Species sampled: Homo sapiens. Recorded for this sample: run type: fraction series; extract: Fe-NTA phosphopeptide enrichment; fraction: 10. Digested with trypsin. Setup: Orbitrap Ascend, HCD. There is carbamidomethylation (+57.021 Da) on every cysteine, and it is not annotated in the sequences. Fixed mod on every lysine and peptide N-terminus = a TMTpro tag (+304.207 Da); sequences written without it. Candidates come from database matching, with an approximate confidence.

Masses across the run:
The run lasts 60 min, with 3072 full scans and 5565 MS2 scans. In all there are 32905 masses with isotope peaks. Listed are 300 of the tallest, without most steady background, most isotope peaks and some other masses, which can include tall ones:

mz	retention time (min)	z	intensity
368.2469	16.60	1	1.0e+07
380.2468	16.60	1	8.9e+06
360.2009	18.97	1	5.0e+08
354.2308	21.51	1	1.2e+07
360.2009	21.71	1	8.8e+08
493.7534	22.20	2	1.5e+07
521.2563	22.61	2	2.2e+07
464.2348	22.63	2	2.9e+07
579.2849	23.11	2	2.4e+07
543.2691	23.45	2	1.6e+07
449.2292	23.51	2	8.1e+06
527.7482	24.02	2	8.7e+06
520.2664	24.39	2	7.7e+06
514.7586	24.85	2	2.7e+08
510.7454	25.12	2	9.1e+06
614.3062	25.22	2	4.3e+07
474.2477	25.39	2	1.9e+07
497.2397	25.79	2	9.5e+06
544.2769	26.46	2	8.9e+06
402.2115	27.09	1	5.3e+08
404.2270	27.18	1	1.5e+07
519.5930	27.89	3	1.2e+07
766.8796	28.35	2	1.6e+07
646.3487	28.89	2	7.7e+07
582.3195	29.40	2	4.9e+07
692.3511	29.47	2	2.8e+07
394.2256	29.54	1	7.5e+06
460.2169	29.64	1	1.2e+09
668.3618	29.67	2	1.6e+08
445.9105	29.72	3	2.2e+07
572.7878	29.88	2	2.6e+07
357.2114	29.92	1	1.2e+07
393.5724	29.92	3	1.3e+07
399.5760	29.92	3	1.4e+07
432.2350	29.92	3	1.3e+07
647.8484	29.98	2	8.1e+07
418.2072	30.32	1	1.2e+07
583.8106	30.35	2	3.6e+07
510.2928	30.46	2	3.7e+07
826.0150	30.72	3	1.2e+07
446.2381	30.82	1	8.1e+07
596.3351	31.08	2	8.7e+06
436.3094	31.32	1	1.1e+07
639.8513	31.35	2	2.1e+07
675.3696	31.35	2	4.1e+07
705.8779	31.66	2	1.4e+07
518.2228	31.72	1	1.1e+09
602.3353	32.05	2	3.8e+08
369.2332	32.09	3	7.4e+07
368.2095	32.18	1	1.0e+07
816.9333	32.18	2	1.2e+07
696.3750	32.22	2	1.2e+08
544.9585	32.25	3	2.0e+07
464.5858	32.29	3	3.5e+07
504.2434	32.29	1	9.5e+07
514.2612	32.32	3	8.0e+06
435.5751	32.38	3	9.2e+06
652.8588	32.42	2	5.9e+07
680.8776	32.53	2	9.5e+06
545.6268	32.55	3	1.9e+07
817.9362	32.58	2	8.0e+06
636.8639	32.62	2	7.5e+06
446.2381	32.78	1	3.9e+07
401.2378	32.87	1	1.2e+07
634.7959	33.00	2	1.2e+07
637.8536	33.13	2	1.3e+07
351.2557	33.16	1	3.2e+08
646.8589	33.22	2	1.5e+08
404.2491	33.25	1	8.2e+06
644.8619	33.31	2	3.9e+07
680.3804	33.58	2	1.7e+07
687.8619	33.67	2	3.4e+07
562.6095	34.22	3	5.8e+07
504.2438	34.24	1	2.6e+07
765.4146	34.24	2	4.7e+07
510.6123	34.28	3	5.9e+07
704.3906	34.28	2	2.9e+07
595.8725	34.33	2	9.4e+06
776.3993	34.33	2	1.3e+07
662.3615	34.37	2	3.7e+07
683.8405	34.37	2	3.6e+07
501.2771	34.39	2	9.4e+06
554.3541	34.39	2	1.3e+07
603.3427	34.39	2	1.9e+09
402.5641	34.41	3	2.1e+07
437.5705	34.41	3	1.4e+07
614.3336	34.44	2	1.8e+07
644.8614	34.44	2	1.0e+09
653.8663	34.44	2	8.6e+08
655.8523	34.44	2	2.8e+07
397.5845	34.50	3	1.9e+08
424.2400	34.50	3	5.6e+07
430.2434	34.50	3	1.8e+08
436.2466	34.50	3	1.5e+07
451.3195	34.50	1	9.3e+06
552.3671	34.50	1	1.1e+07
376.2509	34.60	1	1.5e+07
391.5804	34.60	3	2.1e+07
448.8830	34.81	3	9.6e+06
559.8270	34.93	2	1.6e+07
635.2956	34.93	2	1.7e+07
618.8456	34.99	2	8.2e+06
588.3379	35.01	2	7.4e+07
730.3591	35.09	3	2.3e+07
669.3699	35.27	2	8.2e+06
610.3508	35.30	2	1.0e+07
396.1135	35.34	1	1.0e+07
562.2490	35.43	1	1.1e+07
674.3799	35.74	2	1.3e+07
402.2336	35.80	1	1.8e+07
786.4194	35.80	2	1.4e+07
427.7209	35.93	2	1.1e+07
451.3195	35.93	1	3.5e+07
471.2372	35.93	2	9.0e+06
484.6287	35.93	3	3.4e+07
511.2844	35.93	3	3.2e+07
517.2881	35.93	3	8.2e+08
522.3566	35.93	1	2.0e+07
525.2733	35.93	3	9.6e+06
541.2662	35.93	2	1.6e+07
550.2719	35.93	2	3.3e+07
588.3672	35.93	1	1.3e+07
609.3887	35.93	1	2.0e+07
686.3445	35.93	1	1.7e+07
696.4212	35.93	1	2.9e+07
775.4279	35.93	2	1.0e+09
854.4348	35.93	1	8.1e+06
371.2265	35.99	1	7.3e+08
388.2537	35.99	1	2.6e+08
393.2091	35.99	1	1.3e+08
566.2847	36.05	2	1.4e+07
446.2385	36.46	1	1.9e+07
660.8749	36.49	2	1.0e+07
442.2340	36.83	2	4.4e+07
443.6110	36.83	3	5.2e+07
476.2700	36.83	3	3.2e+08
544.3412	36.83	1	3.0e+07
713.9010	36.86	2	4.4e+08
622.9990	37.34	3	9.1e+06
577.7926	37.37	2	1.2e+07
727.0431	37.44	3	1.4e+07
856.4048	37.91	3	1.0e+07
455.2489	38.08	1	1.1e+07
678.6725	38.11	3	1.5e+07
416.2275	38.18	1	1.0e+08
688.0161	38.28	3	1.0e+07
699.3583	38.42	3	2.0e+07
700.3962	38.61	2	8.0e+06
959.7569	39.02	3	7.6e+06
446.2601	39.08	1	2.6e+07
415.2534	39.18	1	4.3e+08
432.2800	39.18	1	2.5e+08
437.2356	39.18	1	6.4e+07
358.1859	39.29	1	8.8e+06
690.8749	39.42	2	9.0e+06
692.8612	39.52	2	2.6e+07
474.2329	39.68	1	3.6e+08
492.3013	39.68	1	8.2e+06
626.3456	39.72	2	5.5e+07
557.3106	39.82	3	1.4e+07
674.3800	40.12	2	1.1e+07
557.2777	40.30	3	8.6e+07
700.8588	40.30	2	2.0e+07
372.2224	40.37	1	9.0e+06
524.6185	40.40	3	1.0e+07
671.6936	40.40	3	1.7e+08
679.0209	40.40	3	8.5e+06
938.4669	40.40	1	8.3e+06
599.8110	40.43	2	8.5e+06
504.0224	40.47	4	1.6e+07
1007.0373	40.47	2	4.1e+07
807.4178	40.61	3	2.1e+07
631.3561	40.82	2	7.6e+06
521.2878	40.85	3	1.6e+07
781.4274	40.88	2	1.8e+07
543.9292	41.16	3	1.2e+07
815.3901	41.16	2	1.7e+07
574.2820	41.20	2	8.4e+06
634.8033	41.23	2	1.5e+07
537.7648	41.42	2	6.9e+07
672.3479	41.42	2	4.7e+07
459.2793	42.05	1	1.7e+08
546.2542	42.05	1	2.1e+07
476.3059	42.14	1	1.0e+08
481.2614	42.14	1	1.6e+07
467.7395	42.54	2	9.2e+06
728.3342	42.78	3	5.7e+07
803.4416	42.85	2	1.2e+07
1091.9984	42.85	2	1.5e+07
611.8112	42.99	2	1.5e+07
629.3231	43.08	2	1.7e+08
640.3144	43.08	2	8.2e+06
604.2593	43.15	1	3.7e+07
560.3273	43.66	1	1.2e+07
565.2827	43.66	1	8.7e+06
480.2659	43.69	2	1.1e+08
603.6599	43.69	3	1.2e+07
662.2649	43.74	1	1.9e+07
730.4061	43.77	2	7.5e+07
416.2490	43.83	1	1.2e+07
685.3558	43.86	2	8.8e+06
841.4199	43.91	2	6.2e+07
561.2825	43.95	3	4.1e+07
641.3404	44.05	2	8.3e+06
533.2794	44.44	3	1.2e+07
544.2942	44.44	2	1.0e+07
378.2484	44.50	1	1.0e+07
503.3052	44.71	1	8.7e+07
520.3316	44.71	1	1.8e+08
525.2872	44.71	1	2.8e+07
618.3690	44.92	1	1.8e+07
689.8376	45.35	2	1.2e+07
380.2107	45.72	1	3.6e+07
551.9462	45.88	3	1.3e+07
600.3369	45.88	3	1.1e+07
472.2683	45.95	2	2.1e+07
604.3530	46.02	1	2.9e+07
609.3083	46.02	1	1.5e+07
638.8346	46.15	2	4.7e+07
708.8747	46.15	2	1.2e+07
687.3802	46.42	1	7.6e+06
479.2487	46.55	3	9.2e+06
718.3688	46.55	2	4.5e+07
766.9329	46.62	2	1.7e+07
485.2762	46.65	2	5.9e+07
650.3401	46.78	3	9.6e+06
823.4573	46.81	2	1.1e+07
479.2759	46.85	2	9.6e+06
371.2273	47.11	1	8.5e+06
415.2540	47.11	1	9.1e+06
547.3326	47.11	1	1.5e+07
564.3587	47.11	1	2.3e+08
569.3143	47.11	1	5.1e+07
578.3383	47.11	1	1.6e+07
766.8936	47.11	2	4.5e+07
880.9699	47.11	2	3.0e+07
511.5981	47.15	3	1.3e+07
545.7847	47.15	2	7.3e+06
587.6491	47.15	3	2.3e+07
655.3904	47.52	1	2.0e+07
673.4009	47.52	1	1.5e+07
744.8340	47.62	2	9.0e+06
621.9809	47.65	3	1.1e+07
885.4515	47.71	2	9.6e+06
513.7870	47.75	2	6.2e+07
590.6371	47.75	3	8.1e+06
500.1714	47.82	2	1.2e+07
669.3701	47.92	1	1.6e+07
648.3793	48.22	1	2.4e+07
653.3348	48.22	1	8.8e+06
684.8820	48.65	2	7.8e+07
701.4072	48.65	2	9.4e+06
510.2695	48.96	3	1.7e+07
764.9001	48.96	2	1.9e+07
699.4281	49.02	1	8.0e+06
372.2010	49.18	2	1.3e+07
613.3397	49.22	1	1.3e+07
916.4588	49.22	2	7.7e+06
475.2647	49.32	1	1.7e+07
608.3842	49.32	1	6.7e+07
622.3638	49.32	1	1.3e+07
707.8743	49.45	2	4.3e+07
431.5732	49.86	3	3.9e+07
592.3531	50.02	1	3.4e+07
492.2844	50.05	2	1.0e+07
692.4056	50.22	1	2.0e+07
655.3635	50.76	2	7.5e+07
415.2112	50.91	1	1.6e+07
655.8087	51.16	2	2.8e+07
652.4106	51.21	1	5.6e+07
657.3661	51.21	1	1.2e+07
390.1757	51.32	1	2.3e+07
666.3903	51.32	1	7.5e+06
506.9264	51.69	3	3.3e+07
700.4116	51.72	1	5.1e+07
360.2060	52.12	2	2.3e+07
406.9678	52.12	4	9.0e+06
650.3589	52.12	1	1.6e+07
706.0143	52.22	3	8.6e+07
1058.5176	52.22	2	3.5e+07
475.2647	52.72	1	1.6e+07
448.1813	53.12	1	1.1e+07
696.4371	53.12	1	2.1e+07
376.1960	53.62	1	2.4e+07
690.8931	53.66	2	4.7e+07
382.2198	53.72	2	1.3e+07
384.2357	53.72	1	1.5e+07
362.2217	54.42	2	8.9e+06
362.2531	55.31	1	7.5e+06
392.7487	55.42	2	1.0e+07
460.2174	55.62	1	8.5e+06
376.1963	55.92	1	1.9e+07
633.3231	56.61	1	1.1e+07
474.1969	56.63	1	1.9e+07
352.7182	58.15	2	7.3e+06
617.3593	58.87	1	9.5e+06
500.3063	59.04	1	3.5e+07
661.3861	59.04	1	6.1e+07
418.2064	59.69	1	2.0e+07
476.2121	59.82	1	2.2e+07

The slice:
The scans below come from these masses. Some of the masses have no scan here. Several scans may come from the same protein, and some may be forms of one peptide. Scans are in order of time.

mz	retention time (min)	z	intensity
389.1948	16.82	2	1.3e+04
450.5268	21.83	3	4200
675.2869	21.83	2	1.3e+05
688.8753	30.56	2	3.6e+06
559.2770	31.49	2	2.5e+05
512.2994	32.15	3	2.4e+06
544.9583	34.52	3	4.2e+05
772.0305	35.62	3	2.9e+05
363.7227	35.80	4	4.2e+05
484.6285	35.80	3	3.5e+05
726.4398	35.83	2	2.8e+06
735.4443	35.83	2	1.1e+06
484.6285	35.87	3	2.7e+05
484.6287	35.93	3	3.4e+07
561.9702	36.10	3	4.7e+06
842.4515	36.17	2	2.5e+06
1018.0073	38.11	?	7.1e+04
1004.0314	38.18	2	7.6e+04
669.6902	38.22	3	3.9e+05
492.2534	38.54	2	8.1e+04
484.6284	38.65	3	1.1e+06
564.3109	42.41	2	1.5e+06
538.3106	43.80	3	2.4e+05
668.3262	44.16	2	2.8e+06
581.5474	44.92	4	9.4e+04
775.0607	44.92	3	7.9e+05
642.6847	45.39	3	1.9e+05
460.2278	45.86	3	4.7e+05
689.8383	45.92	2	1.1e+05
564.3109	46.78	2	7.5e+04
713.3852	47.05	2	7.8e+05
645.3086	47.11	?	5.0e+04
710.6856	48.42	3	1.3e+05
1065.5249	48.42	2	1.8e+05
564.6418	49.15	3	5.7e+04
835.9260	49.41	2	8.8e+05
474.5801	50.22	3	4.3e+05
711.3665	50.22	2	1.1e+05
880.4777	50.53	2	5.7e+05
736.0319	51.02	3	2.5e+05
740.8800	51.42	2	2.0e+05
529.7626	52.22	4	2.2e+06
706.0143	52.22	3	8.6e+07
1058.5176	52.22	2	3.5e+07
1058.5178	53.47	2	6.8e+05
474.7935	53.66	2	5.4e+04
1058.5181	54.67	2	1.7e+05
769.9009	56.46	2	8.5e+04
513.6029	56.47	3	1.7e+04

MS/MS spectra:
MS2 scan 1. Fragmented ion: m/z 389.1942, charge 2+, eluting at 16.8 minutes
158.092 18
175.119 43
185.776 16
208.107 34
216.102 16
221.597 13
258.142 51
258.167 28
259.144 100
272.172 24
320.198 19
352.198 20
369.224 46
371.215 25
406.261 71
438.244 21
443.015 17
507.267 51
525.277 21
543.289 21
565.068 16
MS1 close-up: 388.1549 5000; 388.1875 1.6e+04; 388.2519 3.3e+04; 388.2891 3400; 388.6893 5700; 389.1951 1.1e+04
Fragment annotation: no assignments
Candidate: unknown

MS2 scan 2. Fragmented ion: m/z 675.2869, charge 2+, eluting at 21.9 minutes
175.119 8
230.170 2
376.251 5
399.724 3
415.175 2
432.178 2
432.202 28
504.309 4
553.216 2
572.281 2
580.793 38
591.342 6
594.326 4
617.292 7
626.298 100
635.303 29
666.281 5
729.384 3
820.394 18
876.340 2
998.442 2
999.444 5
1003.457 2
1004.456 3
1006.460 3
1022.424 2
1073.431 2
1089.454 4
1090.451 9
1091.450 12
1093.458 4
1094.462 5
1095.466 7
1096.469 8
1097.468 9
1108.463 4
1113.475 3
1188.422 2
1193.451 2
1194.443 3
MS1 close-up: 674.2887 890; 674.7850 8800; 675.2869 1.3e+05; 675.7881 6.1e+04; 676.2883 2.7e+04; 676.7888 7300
Fragment annotation: y1 = 175.119, b1 = 376.251, y3-17 = 415.175, y3 = 432.202, b2 = 504.309, b3 = 591.342, p-98^2+ = 626.298, p-18^2+ = 666.281, b5-98 = 820.394, y7-98 = 876.340
Candidate: AQSCS[Phospho]PCR (98%)

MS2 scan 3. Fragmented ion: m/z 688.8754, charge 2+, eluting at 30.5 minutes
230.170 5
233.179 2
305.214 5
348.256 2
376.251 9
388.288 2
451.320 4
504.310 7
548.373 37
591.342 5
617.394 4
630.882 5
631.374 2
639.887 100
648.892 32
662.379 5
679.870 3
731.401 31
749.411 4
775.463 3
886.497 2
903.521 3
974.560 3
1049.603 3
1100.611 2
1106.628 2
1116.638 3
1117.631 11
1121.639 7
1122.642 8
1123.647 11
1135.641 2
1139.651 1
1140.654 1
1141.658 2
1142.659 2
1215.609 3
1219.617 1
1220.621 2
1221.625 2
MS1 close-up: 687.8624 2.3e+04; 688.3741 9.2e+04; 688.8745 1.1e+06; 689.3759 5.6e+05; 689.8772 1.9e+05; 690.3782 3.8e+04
Fragment annotation: whole tag = 305.214, a1 = 348.256, b1 = 376.251, y1 = 451.320, b2 = 504.310, y2 = 548.373, b3 = 591.342, y3-98 = 617.394, p-98^2+ = 639.887, b4 = 662.379, p-18^2+ = 679.870, b5-98 = 731.401, y5-98 = 775.463, y6-98 = 903.521
Candidate: AQSAS[Phospho]PK (99%)

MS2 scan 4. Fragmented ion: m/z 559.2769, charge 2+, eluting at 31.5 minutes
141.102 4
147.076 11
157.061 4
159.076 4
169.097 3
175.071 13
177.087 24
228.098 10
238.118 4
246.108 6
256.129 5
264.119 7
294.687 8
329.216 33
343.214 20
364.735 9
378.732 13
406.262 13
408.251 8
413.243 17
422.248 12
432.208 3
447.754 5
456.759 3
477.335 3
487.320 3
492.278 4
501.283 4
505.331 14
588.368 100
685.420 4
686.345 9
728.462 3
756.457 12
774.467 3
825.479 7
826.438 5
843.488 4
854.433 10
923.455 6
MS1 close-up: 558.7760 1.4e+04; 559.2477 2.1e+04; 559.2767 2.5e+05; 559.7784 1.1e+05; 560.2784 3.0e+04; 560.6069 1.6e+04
Fragment annotation: int PA-28 = 141.102, int SS-28 = 147.076, int SS-18 = 157.061, y2-18 = 159.076, int PA = 169.097, int SS = 175.071, y2 = 177.087, int PAS-18 = 238.118, y3-18 = 246.108, int PAS = 256.129, y3 = 264.119, b1 = 406.262, y5 = 432.208, a2 = 477.335, b2-18 = 487.320, b2 = 505.331, b3-98 = 588.368, b4-98 = 685.420, b3 = 686.345, b5-98 = 756.457, a5 = 826.438, b6-98 = 843.488, b5 = 854.433, b6-18 = 923.455
Candidate: TVT[Phospho]PASSA (99%)

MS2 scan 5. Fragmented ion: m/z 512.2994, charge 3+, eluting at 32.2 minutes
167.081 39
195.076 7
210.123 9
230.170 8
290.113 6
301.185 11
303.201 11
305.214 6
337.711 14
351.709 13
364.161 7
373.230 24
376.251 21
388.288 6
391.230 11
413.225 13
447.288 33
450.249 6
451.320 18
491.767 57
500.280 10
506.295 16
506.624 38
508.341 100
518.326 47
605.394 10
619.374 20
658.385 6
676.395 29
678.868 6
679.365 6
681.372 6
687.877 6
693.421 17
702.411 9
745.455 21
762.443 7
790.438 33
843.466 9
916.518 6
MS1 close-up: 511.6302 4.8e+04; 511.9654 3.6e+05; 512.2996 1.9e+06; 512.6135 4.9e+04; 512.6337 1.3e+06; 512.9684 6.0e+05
Fragment annotation: int S[Dehydrated]P = 167.081, y3^2+ = 303.201, whole tag = 305.214, y4^2+ = 337.711, y5^2+ = 373.230, b1 = 376.251, b2 = 447.288, y7-17^2+ = 450.249, y1 = 451.320, y8-18^2+ = 500.280, p-18^3+ = 506.295, p-17^3+ = 506.624, y2 = 508.341, b3 = 518.326, y3 = 605.394, b4 = 619.374, b5-18 = 658.385, b5 = 676.395, y5 = 745.455, a6 = 762.443, b6 = 790.438, b7-18 = 843.466, y7 = 916.518
Candidate: AAATGNAS[Dehydrated]PGK (85%)

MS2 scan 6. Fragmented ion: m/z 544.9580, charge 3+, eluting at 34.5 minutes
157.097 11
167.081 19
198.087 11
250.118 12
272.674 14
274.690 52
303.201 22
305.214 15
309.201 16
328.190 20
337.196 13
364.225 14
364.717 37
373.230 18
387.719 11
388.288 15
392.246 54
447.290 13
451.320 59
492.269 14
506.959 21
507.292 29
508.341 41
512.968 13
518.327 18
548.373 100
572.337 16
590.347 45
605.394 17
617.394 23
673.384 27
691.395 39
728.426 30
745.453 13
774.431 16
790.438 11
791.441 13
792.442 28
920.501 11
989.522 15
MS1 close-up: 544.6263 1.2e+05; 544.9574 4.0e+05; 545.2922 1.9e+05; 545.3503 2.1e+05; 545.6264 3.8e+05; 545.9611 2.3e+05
Compared with scan 5, the neutral mass is about 97.98 Da heavier. The peaks in common include scan 5's b2, b3, b6, y1, y2, y3 and y3^2+.
Fragment annotation: y3^2+ = 303.201, whole tag = 305.214, y5-98^2+ = 373.230, b2 = 447.290, y1 = 451.320, y2 = 508.341, b3 = 518.327, y3 = 605.394, y5-98 = 745.453, b6 = 790.438
Candidate: AAATGNAS[Phospho]PGK (99%)

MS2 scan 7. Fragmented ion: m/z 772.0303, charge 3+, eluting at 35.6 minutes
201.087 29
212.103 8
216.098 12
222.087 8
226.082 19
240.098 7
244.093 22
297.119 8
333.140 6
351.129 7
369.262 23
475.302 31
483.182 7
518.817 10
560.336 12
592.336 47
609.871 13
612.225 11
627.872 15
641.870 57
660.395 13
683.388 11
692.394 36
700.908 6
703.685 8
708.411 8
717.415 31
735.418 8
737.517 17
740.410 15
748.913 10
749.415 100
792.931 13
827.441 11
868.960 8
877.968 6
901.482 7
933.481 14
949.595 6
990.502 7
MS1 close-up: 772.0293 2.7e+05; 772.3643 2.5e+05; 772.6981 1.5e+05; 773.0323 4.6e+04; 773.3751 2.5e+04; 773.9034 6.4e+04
Fragment annotation: y2-18 = 201.087, int TN = 216.098, int EN-18 = 226.082, int EN = 244.093, y3 = 333.140, b1^2+ = 369.262, b3^2+ = 475.302, b4^2+ = 518.817, b5^2+ = 592.336, b6^2+ = 641.870, b7-18^2+ = 683.388, b7^2+ = 692.394, b1 = 737.517, b8-18^2+ = 740.410, b8^2+ = 749.415, b9^2+ = 792.931, b10-98^2+ = 827.441, b11-98^2+ = 877.968, b3 = 949.595
Candidate: KPDSM[Oxidation]VTNSS[Phospho]TENEA (80%); else KPDSM[Oxidation]VTNSST[Phospho]ENEA (10%); else KPDSM[Oxidation]VTNS[Phospho]STENEA (5%)
The site of the modification is ambiguous.

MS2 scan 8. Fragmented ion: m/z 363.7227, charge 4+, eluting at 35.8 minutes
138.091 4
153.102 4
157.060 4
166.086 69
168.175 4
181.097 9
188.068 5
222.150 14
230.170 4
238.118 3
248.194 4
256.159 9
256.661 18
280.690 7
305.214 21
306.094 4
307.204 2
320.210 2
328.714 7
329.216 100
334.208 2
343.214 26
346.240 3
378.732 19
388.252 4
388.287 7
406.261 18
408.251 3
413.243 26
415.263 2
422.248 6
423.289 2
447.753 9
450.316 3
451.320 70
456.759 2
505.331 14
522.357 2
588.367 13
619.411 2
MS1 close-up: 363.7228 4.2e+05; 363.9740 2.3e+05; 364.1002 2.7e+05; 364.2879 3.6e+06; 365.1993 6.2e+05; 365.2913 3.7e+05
Fragment annotation: whole tag = 305.214, b1 = 406.261, y1 = 451.320, b2 = 505.331, y2 = 522.357, b3 = 588.367
Candidate: TVT[Dehydrated]PASSAK (85%)

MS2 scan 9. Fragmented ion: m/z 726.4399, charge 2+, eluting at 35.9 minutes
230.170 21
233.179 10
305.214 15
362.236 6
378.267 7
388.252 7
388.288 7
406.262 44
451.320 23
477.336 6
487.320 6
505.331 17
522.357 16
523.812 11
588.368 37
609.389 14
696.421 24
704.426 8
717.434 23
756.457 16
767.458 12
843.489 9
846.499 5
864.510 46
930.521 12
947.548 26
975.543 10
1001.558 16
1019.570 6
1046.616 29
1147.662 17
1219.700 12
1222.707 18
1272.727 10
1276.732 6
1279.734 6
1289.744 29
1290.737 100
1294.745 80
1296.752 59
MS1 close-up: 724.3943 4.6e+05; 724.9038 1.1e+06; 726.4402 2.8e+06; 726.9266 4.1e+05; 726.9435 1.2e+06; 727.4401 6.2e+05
The same neutral mass as scan 8, at another charge and at about the same time. Shared peaks include scan 8's b1, b2, b3, y1 and y2.
Fragment annotation: whole tag = 305.214, a1 = 378.267, b1 = 406.262, y1 = 451.320, a2 = 477.336, b2-18 = 487.320, b2 = 505.331, y2 = 522.357, y8^2+ = 523.812, b3 = 588.368, y3 = 609.389, y4 = 696.421, p-18^2+ = 717.434, b5 = 756.457, y5 = 767.458, b6 = 843.489, y6-18 = 846.499, y6 = 864.510, b7 = 930.521, y7 = 947.548, b8 = 1001.558, y8 = 1046.616
Candidate: TVT[Dehydrated]PASSAK (90%)

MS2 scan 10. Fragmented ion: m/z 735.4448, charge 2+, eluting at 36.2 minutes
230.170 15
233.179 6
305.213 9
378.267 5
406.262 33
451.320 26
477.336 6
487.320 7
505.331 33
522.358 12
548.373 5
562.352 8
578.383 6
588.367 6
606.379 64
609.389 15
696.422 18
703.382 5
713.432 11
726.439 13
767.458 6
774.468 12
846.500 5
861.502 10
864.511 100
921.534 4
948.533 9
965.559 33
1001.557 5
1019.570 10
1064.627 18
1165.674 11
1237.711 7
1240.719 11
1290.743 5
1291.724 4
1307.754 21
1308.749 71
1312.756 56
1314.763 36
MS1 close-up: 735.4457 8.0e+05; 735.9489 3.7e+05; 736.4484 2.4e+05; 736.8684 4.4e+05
Against scan 9, this peptide measures about 18.01 Da heavier. Recurring here: scan 9's b1, b2, y1, y2, y3, y4, y5 and y6. Shifted by that mass: scan 9's b3 to 606.379, b5 to 774.468, b6 to 861.502, b7 to 948.533, b8 to 1019.570.
Fragment annotation: whole tag = 305.213, a1 = 378.267, b1 = 406.262, y1 = 451.320, a2 = 477.336, b2-18 = 487.320, b2 = 505.331, y2 = 522.358, a3 = 578.383, b3-18 = 588.367, b3 = 606.379, y3 = 609.389, y4 = 696.422, p-18^2+ = 726.439, y5 = 767.458, b5 = 774.468, y6-18 = 846.500, b6 = 861.502, y6 = 864.511, b7 = 948.533, y7 = 965.559, b8-18 = 1001.557, b8 = 1019.570, y8 = 1064.627
Candidate: TVTPASSAK (99%)

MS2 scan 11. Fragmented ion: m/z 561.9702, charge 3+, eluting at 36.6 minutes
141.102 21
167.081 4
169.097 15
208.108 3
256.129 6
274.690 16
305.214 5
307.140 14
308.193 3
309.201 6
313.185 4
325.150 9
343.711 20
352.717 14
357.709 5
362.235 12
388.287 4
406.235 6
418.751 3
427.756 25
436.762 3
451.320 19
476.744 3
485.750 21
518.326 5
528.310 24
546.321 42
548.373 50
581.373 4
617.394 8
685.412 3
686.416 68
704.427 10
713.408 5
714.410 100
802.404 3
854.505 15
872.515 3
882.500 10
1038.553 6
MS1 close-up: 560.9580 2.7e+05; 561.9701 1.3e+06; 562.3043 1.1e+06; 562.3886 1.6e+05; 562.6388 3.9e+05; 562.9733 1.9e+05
Fragment annotation: int PA-28 = 141.102, int PA = 169.097, int SPA = 256.129, y2^2+ = 274.690, whole tag = 305.214, y3-98^2+ = 309.201, y4-98^2+ = 352.717, b1 = 362.235, y6-98^2+ = 436.762, y1 = 451.320, y6-18^2+ = 476.744, y6^2+ = 485.750, a3 = 518.326, b3-18 = 528.310, b3 = 546.321, y2 = 548.373, y3-98 = 617.394, a5 = 686.416, y4-98 = 704.427, b5 = 714.410, y4 = 802.404, a7 = 854.505, y6-98 = 872.515, b7 = 882.500, b9-98 = 1038.553
Candidate: GPSPAPASS[Phospho]PK (99%)

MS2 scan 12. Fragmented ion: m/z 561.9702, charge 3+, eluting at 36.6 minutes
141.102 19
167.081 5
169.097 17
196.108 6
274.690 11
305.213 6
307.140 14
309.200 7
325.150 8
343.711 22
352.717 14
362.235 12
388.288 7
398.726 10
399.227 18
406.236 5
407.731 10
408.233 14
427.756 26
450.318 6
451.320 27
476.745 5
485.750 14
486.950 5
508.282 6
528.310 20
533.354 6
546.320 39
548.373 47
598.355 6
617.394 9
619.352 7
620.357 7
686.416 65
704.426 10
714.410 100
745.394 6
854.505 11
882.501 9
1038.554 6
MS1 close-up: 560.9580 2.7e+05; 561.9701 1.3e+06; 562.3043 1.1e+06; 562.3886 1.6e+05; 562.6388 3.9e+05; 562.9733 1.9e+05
Same precursor as scan 11 and at about the same time. The peaks in common include scan 11's b1, b3, b5, b7, y1, y2, y2^2+ and y6^2+.
Fragment annotation: int PA-28 = 141.102, int PA = 169.097, y2^2+ = 274.690, whole tag = 305.213, y3-98^2+ = 309.200, y4-98^2+ = 352.717, b1 = 362.235, y1 = 451.320, y6-18^2+ = 476.745, y6^2+ = 485.750, b3-18 = 528.310, b3 = 546.320, y2 = 548.373, y3-98 = 617.394, a5 = 686.416, y4-98 = 704.426, b5 = 714.410, a7 = 854.505, b7 = 882.501, b9-98 = 1038.554
Candidate: GPSPAPASS[Phospho]PK (98%)

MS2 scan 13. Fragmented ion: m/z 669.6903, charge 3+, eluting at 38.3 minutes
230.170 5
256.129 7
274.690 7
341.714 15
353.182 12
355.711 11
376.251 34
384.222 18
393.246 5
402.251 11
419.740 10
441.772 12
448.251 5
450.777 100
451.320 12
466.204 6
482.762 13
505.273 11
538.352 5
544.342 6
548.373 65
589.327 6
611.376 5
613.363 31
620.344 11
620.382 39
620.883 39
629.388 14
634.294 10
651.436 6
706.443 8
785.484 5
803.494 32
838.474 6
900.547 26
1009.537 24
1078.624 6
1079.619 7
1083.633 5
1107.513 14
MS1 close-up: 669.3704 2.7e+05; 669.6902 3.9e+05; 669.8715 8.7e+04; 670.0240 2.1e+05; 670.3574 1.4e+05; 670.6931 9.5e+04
Fragment annotation: int PGT = 256.129, y2^2+ = 274.690, int PPGT = 353.182, b1 = 376.251, y5-18^2+ = 393.246, y5^2+ = 402.251, y6-18^2+ = 441.772, y6^2+ = 450.777, y1 = 451.320, b3 = 544.342, y2 = 548.373, b4-98 = 613.363, y4 = 706.443, y5-18 = 785.484, y5 = 803.494, b7-98 = 838.474, y6 = 900.547, b9-98 = 1009.537, b9 = 1107.513
Candidate: APAS[Phospho]PGAGNPPGTPK (99%)

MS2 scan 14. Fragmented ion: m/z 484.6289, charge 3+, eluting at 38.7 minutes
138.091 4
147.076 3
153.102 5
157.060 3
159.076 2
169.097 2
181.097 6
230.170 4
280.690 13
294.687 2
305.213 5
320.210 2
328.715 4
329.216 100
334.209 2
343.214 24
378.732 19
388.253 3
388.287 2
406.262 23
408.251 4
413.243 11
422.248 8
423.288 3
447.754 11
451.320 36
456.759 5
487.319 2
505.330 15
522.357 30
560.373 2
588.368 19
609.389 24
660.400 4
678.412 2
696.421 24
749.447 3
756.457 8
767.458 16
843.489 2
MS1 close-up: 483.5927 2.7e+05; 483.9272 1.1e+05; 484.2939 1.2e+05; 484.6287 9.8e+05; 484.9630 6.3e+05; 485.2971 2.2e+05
The same neutral mass as scan 9, at another charge, but 3 min later. Recurring here: scan 9's b3, b5, b6, y1, y2, y3, y4 and y5.
Fragment annotation: int T[Dehydrated]P-28 = 153.102, int AS = 159.076, int PA = 169.097, int T[Dehydrated]P = 181.097, whole tag = 305.213, b1 = 406.262, y1 = 451.320, b2-18 = 487.319, b2 = 505.330, y2 = 522.357, a3 = 560.373, b3 = 588.368, y3 = 609.389, y4-18 = 678.412, y4 = 696.421, y5-18 = 749.447, b5 = 756.457, y5 = 767.458, b6 = 843.489
Candidate: TVT[Dehydrated]PASSAK (90%)

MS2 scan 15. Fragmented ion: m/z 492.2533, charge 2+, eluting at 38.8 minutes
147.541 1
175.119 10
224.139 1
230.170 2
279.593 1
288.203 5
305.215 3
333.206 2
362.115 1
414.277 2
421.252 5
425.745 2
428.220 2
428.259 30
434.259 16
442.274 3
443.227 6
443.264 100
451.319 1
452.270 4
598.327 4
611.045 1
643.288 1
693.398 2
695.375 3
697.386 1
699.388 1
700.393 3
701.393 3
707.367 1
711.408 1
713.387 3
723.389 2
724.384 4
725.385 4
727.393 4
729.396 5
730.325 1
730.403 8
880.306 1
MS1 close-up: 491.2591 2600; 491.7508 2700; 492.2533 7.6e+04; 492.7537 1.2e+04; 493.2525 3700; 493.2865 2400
Fragment annotation: no assignments
Candidate: no reliable match

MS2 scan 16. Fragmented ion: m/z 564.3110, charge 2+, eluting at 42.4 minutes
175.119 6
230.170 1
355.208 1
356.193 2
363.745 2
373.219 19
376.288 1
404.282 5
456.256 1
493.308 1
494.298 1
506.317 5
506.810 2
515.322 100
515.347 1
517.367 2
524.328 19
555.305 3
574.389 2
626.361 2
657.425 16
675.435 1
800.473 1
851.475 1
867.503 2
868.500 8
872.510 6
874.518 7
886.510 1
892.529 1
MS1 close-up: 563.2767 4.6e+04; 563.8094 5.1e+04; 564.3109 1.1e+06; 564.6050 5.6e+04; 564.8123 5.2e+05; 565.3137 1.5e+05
Fragment annotation: y1 = 175.119, y3-18 = 355.208, y3-17 = 356.193, y3 = 373.219, a1 = 376.288, b1 = 404.282, y4-98 = 456.256, p-98^2+ = 515.322, b2 = 517.367, p-18^2+ = 555.305, b3 = 574.389, y6-98 = 626.361, b4-98 = 657.425
Candidate: VLGT[Phospho]PTR (98%)

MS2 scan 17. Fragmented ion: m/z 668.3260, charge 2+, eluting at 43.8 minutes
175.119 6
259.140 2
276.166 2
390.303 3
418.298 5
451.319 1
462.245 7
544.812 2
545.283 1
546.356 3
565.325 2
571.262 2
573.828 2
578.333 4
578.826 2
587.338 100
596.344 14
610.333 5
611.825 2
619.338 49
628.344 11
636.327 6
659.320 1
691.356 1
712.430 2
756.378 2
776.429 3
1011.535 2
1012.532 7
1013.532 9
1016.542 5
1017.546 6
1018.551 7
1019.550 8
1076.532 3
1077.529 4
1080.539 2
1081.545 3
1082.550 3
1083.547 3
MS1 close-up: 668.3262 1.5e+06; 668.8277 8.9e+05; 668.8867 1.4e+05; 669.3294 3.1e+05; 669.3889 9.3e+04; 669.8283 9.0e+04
Fragment annotation: y1 = 175.119, y2-17 = 259.140, y2 = 276.166, a1 = 390.303, b1 = 418.298, y3 = 462.245, y4-98 = 545.283, b2 = 546.356, p-98^2+ = 619.338, p-64^2+ = 636.327, p-18^2+ = 659.320, b4-98 = 776.429
Candidate: IQM[Oxidation]T[Phospho]WTR (99%)

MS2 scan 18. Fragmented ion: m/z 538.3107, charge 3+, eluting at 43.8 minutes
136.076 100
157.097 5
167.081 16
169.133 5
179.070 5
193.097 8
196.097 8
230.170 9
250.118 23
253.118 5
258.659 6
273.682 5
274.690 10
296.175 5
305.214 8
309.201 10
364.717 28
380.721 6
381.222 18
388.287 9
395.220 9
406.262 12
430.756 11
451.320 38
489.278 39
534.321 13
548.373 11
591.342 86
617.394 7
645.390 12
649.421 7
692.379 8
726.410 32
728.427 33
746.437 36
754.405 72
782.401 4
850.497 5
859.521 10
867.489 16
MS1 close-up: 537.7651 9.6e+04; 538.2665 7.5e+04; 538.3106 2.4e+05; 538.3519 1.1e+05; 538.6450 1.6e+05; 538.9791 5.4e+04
Fragment annotation: imm. Y = 136.076, int S[Dehydrated]P = 167.081, y2^2+ = 274.690, whole tag = 305.214, y3^2+ = 309.201, y4-18^2+ = 364.717, b1 = 406.262, y1 = 451.320, b2 = 534.321, y2 = 548.373, b3 = 591.342, y3 = 617.394, a4 = 726.410, y4-18 = 728.427, y4 = 746.437, b4 = 754.405, y5 = 859.521, b5 = 867.489
Candidate: TQGYLES[Dehydrated]PK (90%)

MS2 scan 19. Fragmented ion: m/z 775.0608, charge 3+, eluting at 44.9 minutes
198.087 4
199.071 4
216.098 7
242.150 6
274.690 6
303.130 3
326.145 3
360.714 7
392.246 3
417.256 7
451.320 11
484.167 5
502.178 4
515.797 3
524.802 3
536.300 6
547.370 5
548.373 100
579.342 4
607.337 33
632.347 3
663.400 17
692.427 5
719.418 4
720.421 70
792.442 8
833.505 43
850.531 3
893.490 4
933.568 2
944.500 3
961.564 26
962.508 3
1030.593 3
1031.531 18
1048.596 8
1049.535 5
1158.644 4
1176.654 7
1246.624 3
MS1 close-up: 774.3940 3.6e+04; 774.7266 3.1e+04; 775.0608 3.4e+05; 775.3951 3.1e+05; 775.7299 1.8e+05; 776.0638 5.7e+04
Fragment annotation: int QS-18 = 198.087, int QS = 216.098, int LQ = 242.150, y2^2+ = 274.690, int SQS = 303.130, b1 = 392.246, y1 = 451.320, b3 = 536.300, y2 = 548.373, a4 = 579.342, b4 = 607.337, y3 = 663.400, a5 = 692.427, b5 = 720.421, y4 = 792.442, b6 = 833.505, y5 = 893.490, a7 = 933.568, b7 = 961.564, y6-98 = 962.508, b8-18 = 1030.593, b8 = 1048.596, y7-98 = 1049.535, b9-18 = 1158.644, b9 = 1176.654
Candidate: SGSALLQSQSS[Phospho]TEDPK (90%); else SGSALLQSQS[Phospho]STEDPK (5%)
The site of the modification is ambiguous.

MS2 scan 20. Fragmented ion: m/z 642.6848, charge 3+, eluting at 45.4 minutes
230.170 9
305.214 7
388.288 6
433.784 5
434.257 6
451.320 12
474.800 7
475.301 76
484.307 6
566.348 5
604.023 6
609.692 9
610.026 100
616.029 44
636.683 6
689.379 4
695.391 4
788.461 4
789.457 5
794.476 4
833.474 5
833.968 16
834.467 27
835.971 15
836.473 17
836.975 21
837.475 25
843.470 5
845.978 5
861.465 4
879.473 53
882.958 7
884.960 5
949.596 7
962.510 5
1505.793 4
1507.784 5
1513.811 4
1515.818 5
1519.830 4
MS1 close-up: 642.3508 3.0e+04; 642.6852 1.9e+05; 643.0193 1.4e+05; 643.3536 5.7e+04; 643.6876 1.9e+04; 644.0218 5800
Fragment annotation: whole tag = 305.214, b2^2+ = 433.784, b1 = 434.257, y1 = 451.320, b3-98^2+ = 475.301, y2 = 566.348, p-98^3+ = 610.026, p-18^3+ = 636.683, b7-98^2+ = 689.379, y3 = 695.391, y5-18 = 861.465, y5 = 879.473, b3-98 = 949.596, y6-98 = 962.510
Candidate: EKT[Phospho]PSEDK (99%)

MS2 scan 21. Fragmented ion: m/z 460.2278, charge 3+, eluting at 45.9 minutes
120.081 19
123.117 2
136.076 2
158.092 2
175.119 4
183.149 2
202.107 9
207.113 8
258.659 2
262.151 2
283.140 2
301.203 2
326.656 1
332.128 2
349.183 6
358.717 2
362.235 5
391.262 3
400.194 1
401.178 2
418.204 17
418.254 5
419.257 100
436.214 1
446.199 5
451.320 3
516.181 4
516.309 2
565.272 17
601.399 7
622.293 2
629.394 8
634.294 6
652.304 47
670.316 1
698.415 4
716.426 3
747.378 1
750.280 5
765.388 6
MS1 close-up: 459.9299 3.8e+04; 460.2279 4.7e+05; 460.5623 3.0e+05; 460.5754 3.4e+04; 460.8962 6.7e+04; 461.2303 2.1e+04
Fragment annotation: imm. F = 120.081, y1-17 = 158.092, y1 = 175.119, y2 = 262.151, y5-98^2+ = 283.140, y6-98^2+ = 326.656, y5^2+ = 332.128, y3 = 349.183, b1 = 362.235, a2 = 391.262, y4-98 = 418.204, b2 = 419.257, y4 = 516.181, b3 = 516.309, y5-98 = 565.272, a4 = 601.399, b4 = 629.394, y6-98 = 652.304, b5-18 = 698.415, b5 = 716.426, y6 = 750.280, y7-98 = 765.388
Candidate: GGPISFS[Phospho]SSR (95%)

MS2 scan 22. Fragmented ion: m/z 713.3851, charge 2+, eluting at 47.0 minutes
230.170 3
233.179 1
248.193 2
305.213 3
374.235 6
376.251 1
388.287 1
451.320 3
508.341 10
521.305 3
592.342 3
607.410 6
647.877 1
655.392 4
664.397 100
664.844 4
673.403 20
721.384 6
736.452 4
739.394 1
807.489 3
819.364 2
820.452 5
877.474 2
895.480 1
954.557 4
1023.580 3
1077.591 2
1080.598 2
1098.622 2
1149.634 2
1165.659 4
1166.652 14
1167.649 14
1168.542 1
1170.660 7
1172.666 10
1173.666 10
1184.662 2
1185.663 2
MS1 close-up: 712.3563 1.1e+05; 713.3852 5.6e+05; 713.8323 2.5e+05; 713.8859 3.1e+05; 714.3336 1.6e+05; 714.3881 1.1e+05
Fragment annotation: whole tag = 305.213, y1 = 451.320, y2 = 508.341, b2-98 = 521.305, b3-98 = 592.342, y3 = 607.410, p-98^2+ = 664.397, b4-98 = 721.384, y4 = 736.452, y5 = 807.489, b4 = 819.364, b5-98 = 820.452, b6-98 = 877.474, y6 = 954.557
Candidate: S[Phospho]FAEVGK (99%)

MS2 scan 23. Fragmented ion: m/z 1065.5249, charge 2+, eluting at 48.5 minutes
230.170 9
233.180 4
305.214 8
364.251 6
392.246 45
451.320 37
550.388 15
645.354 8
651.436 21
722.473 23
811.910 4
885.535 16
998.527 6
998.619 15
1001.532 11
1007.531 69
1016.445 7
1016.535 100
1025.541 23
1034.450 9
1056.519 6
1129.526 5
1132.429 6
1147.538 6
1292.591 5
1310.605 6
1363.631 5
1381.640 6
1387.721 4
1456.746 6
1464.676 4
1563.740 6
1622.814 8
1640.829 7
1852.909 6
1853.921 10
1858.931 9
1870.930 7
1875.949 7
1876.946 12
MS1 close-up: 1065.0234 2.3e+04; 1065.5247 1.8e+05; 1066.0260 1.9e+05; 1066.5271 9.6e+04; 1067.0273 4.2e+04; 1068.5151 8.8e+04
Fragment annotation: whole tag = 305.214, a1 = 364.251, b1 = 392.246, y1 = 451.320, y2 = 550.388, b4-98 = 645.354, y3 = 651.436, y4 = 722.473, y5 = 885.535, y6 = 998.619, p-98^2+ = 1016.535, b7-98 = 1034.450, p-18^2+ = 1056.519, b7 = 1132.429, b8-98 = 1147.538, b9-98 = 1310.605, b10-98 = 1381.640, y9 = 1387.721, y10-98 = 1456.746, y12-98 = 1640.829
Candidate: SPSS[Phospho]CNDLYATVK (85%); else SPS[Phospho]SCNDLYATVK (10%)
The site of the modification is ambiguous.

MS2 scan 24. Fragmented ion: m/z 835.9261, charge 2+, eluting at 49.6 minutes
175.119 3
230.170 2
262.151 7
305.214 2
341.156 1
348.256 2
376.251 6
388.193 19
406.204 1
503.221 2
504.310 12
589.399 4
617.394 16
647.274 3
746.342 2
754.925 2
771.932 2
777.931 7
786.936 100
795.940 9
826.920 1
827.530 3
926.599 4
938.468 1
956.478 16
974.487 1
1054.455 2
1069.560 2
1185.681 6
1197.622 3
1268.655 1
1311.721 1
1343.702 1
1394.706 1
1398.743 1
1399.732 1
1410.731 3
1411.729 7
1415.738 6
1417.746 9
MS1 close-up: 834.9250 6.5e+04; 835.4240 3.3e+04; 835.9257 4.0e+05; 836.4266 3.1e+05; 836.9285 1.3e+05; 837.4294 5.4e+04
Fragment annotation: y1 = 175.119, y2 = 262.151, whole tag = 305.214, a1 = 348.256, b1 = 376.251, y4-98 = 388.193, y5-98 = 503.221, b2 = 504.310, a3 = 589.399, b3 = 617.394, y7-98 = 647.274, y8-98 = 746.342, p-98^2+ = 786.936, p-18^2+ = 826.920, b5 = 827.530, b6 = 926.599, y10-98 = 956.478, y10 = 1054.455, y11-98 = 1069.560, b9 = 1185.681, y12-98 = 1197.622, b11-98 = 1311.721, b12-98 = 1398.743
Candidate: AQIPIVGSN[Deamidated]GS[Phospho]SR (80%)

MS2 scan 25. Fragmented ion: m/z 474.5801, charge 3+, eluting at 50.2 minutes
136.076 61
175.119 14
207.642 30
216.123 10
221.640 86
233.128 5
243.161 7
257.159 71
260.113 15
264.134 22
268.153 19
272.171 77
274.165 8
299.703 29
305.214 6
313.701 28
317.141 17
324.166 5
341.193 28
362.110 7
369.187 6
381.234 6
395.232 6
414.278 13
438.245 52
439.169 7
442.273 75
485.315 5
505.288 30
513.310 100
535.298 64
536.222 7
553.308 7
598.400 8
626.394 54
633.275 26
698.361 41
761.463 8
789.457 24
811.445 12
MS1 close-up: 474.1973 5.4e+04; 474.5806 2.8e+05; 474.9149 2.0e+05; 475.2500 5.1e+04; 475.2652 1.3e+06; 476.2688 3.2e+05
Fragment annotation: imm. Y = 136.076, y1 = 175.119, b1^2+ = 221.640, b2^2+ = 257.159, y5-98^2+ = 268.153, y2 = 272.171, whole tag = 305.214, b3^2+ = 313.701, y5^2+ = 317.141, y3-98 = 341.193, int PPS[Phospho] = 362.110, b4^2+ = 395.232, a1 = 414.278, y4-98 = 438.245, y3 = 439.169, b1 = 442.273, a2 = 485.315, b2 = 513.310, y5-98 = 535.298, y4 = 536.222, a3 = 598.400, b3 = 626.394, y5 = 633.275, y6-98 = 698.361, a4 = 761.463, b4 = 789.457, y7-98 = 811.445
Candidate: HALYPPS[Phospho]PR (99%)

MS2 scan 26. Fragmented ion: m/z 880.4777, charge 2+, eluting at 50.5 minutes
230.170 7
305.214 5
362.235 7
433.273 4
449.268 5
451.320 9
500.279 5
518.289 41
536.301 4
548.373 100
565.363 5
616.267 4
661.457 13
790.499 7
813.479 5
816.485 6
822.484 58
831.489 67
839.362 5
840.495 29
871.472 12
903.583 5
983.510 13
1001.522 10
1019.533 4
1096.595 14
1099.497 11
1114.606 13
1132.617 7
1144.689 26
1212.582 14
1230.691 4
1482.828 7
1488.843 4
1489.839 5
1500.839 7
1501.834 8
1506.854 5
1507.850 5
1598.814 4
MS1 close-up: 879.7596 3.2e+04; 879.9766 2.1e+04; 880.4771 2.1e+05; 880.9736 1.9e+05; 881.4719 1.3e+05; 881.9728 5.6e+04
Fragment annotation: whole tag = 305.214, b1 = 362.235, b2 = 449.268, y1 = 451.320, b3-98 = 518.289, y2 = 548.373, b3 = 616.267, y3 = 661.457, y4 = 790.499, p-98^2+ = 831.489, b6-18 = 839.362, p-18^2+ = 871.472, y5 = 903.583, b8-98 = 1001.522, b8 = 1099.497, b9-98 = 1114.606, y8 = 1144.689, b9 = 1212.582
Candidate: GSS[Phospho]PGSLEIPK (99%)

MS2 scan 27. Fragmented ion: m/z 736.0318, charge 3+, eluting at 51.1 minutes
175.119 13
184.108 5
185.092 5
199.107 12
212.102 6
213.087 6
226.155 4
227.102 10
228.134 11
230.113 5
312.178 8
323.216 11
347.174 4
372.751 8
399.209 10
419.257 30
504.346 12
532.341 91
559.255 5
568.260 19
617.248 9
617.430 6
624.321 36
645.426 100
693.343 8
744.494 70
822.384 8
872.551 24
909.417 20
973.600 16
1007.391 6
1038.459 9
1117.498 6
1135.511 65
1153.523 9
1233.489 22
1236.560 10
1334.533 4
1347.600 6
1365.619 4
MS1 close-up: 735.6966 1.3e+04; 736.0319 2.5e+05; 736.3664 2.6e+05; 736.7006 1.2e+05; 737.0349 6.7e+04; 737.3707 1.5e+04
Fragment annotation: y1 = 175.119, int TP = 199.107, int QT-18 = 212.102, int PE = 227.102, int VQ = 228.134, int QT = 230.113, y2 = 312.178, y6-98^2+ = 347.174, y3 = 399.209, b1 = 419.257, a2 = 504.346, b2 = 532.341, y10-98^2+ = 568.260, y10^2+ = 617.248, a3 = 617.430, y5 = 624.321, b3 = 645.426, y6-98 = 693.343, b4 = 744.494, y7-98 = 822.384, b5 = 872.551, y8-98 = 909.417, b6 = 973.600, y8 = 1007.391, y9-98 = 1038.459, y10-98 = 1135.511, y10 = 1233.489, y11-98 = 1236.560, y11 = 1334.533
Candidate: NILVQTPESES[Phospho]PQSHR (99%)

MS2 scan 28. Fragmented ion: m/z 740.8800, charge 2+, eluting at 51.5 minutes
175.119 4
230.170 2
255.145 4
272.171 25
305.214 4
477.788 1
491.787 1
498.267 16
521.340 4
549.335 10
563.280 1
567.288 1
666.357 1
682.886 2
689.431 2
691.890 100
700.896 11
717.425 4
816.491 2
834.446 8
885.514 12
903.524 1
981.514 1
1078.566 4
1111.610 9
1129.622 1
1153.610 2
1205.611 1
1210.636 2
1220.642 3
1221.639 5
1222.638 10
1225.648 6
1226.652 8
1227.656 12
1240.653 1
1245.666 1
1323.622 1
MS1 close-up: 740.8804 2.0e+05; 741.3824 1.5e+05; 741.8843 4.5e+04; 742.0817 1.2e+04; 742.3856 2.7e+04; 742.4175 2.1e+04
Fragment annotation: y1 = 175.119, y2-17 = 255.145, y2 = 272.171, whole tag = 305.214, y4 = 498.267, a2 = 521.340, b2 = 549.335, y5-98 = 567.288, y6-98 = 666.357, a4 = 689.431, p-98^2+ = 691.890, b4 = 717.425, b5 = 816.491, y8-98 = 834.446, b6-98 = 885.514, y9-98 = 981.514, b8-98 = 1111.610
Candidate: PFPAVS[Phospho]PEPR (99%)

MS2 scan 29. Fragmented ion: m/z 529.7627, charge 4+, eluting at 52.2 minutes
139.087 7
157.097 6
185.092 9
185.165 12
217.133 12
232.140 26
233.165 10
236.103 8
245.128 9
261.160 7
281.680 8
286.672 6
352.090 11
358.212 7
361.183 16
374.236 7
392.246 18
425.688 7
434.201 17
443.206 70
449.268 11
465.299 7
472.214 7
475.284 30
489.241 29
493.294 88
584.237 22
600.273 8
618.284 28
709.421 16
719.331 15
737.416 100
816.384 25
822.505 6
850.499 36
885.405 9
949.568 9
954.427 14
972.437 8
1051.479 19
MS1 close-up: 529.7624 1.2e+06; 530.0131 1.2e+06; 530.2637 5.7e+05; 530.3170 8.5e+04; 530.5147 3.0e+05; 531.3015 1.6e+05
Fragment annotation: int PS-28 = 157.097, int PS = 185.092, int PF-28 = 217.133, y2 = 232.140, int FI-28 = 233.165, int PF = 245.128, int FI = 261.160, int PSS[Phospho] = 352.090, int PFI = 358.212, y3 = 361.183, b1 = 392.246, y8-98^2+ = 443.206, a2 = 465.299, y4-17 = 472.214, b2-18 = 475.284, y4 = 489.241, b2 = 493.294, y10^2+ = 584.237, y5-18 = 600.273, y5 = 618.284, a4 = 709.421, y6 = 719.331, b4 = 737.416, y7 = 816.384, a5 = 822.505, b5 = 850.499, y8-98 = 885.405, b6 = 949.568, y9-98 = 972.437
Candidate: STPFIVPSS[Phospho]PTEQEGR (98%)

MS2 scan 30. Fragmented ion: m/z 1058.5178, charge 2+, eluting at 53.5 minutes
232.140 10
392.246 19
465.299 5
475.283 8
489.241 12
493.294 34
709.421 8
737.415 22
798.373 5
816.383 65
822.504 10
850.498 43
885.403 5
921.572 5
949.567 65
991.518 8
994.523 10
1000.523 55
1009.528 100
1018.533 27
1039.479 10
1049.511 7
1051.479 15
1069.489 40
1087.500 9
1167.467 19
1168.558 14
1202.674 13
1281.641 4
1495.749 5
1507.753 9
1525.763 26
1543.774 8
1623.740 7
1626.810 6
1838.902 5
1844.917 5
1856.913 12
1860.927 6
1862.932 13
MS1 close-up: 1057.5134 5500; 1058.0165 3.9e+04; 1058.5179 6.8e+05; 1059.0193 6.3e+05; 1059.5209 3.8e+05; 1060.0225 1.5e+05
Same neutral mass as scan 29, at another charge. The peaks in common include scan 29's b1, b2, b4, b5, b6, y2, y4 and y7.
Fragment annotation: y2 = 232.140, b1 = 392.246, a2 = 465.299, b2-18 = 475.283, y4 = 489.241, b2 = 493.294, a4 = 709.421, b4 = 737.415, y7-18 = 798.373, y7 = 816.383, a5 = 822.504, b5 = 850.498, y8-98 = 885.403, a6 = 921.572, b6 = 949.567, p-98^2+ = 1009.528, p-18^2+ = 1049.511, y10-98 = 1069.489, y10 = 1167.467, y11-98 = 1168.558, b9-98 = 1202.674, y12-98 = 1281.641, y14-98 = 1525.763, y14 = 1623.740, y15-98 = 1626.810
Candidate: STPFIVPSS[Phospho]PTEQEGR (98%)

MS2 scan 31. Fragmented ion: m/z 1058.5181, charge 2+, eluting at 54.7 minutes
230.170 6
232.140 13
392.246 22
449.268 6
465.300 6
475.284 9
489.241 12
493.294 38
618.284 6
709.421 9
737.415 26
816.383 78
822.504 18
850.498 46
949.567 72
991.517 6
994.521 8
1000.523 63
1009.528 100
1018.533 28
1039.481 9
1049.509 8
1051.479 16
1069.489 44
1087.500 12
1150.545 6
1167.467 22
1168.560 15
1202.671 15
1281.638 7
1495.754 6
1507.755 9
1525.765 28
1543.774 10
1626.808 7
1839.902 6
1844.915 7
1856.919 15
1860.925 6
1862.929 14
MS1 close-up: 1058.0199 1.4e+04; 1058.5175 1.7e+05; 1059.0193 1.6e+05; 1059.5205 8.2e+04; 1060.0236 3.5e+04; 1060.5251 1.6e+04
The same neutral mass as scan 29, in a different charge state, but 3 min later. Recurring here: scan 29's b2, b4, b5, b6, y2, y4, y5 and y7.
Fragment annotation: y2 = 232.140, b1 = 392.246, a2 = 465.300, b2-18 = 475.284, y4 = 489.241, b2 = 493.294, y5 = 618.284, a4 = 709.421, b4 = 737.415, y7 = 816.383, a5 = 822.504, b5 = 850.498, b6 = 949.567, p-98^2+ = 1009.528, p-18^2+ = 1049.509, y10-98 = 1069.489, y10 = 1167.467, y11-98 = 1168.560, b9-98 = 1202.671, y12-98 = 1281.638, y14-98 = 1525.765, y15-98 = 1626.808
Candidate: STPFIVPSS[Phospho]PTEQEGR (90%); else STPFIVPS[Phospho]SPTEQEGR (10%)
The site of the modification is ambiguous.

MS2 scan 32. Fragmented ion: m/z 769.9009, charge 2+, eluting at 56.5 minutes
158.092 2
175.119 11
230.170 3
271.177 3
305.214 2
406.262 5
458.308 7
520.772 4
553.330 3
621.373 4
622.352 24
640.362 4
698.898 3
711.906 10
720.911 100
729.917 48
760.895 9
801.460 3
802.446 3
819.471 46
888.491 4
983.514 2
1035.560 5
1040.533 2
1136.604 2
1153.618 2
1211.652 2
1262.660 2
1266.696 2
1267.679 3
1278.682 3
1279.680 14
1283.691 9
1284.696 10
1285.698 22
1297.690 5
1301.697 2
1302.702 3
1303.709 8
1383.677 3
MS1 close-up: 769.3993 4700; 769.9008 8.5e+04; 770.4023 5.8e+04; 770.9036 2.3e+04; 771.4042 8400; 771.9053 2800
Fragment annotation: y1-17 = 158.092, y1 = 175.119, y2-17 = 271.177, whole tag = 305.214, b1 = 406.262, y4 = 458.308, b2 = 553.330, y5 = 621.373, b3-98 = 622.352, p-98^2+ = 720.911, p-18^2+ = 760.895, y7-18 = 801.460, y7-17 = 802.446, y7 = 819.471, y8-98 = 888.491, b6-98 = 983.514, y9-98 = 1035.560, b7-98 = 1040.533, b8-98 = 1153.618, b9-98 = 1266.696
Candidate: TFS[Phospho]PTYGLLR (99%)

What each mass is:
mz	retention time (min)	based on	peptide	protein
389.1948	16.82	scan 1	no label	-
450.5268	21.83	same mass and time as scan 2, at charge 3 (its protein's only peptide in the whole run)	AQSCS[Phospho]PCR	APC2 (rests on one peptide)
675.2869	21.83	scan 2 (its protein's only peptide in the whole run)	AQSCS[Phospho]PCR	APC2 (rests on one peptide)
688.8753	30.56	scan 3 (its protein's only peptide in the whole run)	AQSAS[Phospho]PK	USP33 (rests on one peptide)
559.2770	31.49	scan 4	TVT[Phospho]PASSA	DPYSL2
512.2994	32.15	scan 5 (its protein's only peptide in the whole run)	AAATGNAS[Dehydrated]PGK	KDM1B (rests on one peptide)
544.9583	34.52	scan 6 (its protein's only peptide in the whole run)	AAATGNAS[Phospho]PGK	KDM1B (rests on one peptide)
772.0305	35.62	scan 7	KPDSM[Oxidation]VTNSS[Phospho]TENEA (site uncertain)	DYNC1LI2
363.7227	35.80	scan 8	TVT[Dehydrated]PASSAK	DPYSL2
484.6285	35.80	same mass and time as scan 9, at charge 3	TVT[Dehydrated]PASSAK	DPYSL2
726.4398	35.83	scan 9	TVT[Dehydrated]PASSAK	DPYSL2
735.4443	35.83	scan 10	TVTPASSAK	DPYSL2
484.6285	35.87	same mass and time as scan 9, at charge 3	TVT[Dehydrated]PASSAK	DPYSL2
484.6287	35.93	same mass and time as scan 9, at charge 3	TVT[Dehydrated]PASSAK	DPYSL2
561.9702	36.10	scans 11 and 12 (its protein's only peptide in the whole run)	GPSPAPASS[Phospho]PK	SCAF1 (rests on one peptide)
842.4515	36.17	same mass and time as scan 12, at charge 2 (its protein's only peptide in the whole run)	GPSPAPASS[Phospho]PK	SCAF1 (rests on one peptide)
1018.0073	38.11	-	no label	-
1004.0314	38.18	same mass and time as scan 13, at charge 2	APAS[Phospho]PGAGNPPGTPK	ZNF608
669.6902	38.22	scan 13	APAS[Phospho]PGAGNPPGTPK	ZNF608
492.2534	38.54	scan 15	no label	-
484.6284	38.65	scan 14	TVT[Dehydrated]PASSAK	DPYSL2
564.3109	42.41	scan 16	VLGT[Phospho]PTR	GSK3B (or a close relative)
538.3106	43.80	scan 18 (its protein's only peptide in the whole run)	TQGYLES[Dehydrated]PK	ATF7 (rests on one peptide)
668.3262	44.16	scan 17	IQM[Oxidation]T[Phospho]WTR	SLC12A4
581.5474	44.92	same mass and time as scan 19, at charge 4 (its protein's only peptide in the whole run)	SGSALLQSQSS[Phospho]TEDPK (site uncertain)	RNF20 (rests on one peptide)
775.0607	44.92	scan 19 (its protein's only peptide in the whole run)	SGSALLQSQSS[Phospho]TEDPK (site uncertain)	RNF20 (rests on one peptide)
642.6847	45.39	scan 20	EKT[Phospho]PSEDK	BOD1L1
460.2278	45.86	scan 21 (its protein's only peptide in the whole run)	GGPISFS[Phospho]SSR	MYH10 (rests on one peptide)
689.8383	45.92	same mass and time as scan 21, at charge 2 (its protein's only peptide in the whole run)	GGPISFS[Phospho]SSR	MYH10 (rests on one peptide)
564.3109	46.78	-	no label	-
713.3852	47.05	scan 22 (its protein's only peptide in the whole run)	S[Phospho]FAEVGK	SLC4A8 (rests on one peptide)
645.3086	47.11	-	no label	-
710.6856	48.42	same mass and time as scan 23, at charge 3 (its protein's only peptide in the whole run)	SPSS[Phospho]CNDLYATVK (site uncertain)	PAG1 (rests on one peptide)
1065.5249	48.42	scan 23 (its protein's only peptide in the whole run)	SPSS[Phospho]CNDLYATVK (site uncertain)	PAG1 (rests on one peptide)
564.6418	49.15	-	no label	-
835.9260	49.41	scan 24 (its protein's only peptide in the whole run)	AQIPIVGSN[Deamidated]GS[Phospho]SR (uncertain)	SLC6A9, if the peptide is right (rests on one peptide)
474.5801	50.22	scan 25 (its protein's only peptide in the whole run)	HALYPPS[Phospho]PR	USP6NL (rests on one peptide)
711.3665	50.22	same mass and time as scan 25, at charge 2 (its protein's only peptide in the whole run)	HALYPPS[Phospho]PR	USP6NL (rests on one peptide)
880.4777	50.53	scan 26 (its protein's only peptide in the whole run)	GSS[Phospho]PGSLEIPK	RALGAPA1 (rests on one peptide)
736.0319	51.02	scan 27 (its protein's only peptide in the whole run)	NILVQTPESES[Phospho]PQSHR	TRIM9 (or a close relative) (rests on one peptide)
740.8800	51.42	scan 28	PFPAVS[Phospho]PEPR	CHAMP1
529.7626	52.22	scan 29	STPFIVPSS[Phospho]PTEQEGR	TP53BP1
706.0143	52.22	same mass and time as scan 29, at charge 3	STPFIVPSS[Phospho]PTEQEGR	TP53BP1
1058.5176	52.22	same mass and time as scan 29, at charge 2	STPFIVPSS[Phospho]PTEQEGR	TP53BP1
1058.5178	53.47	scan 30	STPFIVPSS[Phospho]PTEQEGR	TP53BP1
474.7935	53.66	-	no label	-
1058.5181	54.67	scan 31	STPFIVPSS[Phospho]PTEQEGR (site uncertain)	TP53BP1
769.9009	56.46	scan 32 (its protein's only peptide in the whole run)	TFS[Phospho]PTYGLLR	SYNM (rests on one peptide)
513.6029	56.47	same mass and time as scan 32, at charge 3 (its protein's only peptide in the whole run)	TFS[Phospho]PTYGLLR	SYNM (rests on one peptide)

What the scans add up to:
- Scans 4, 8, 9, 10 and 14: 2 peptides of Dihydropyrimidinase-related protein 2 (DPYSL2, Q16555). These scans cover residues 512-520 of its 572 residues.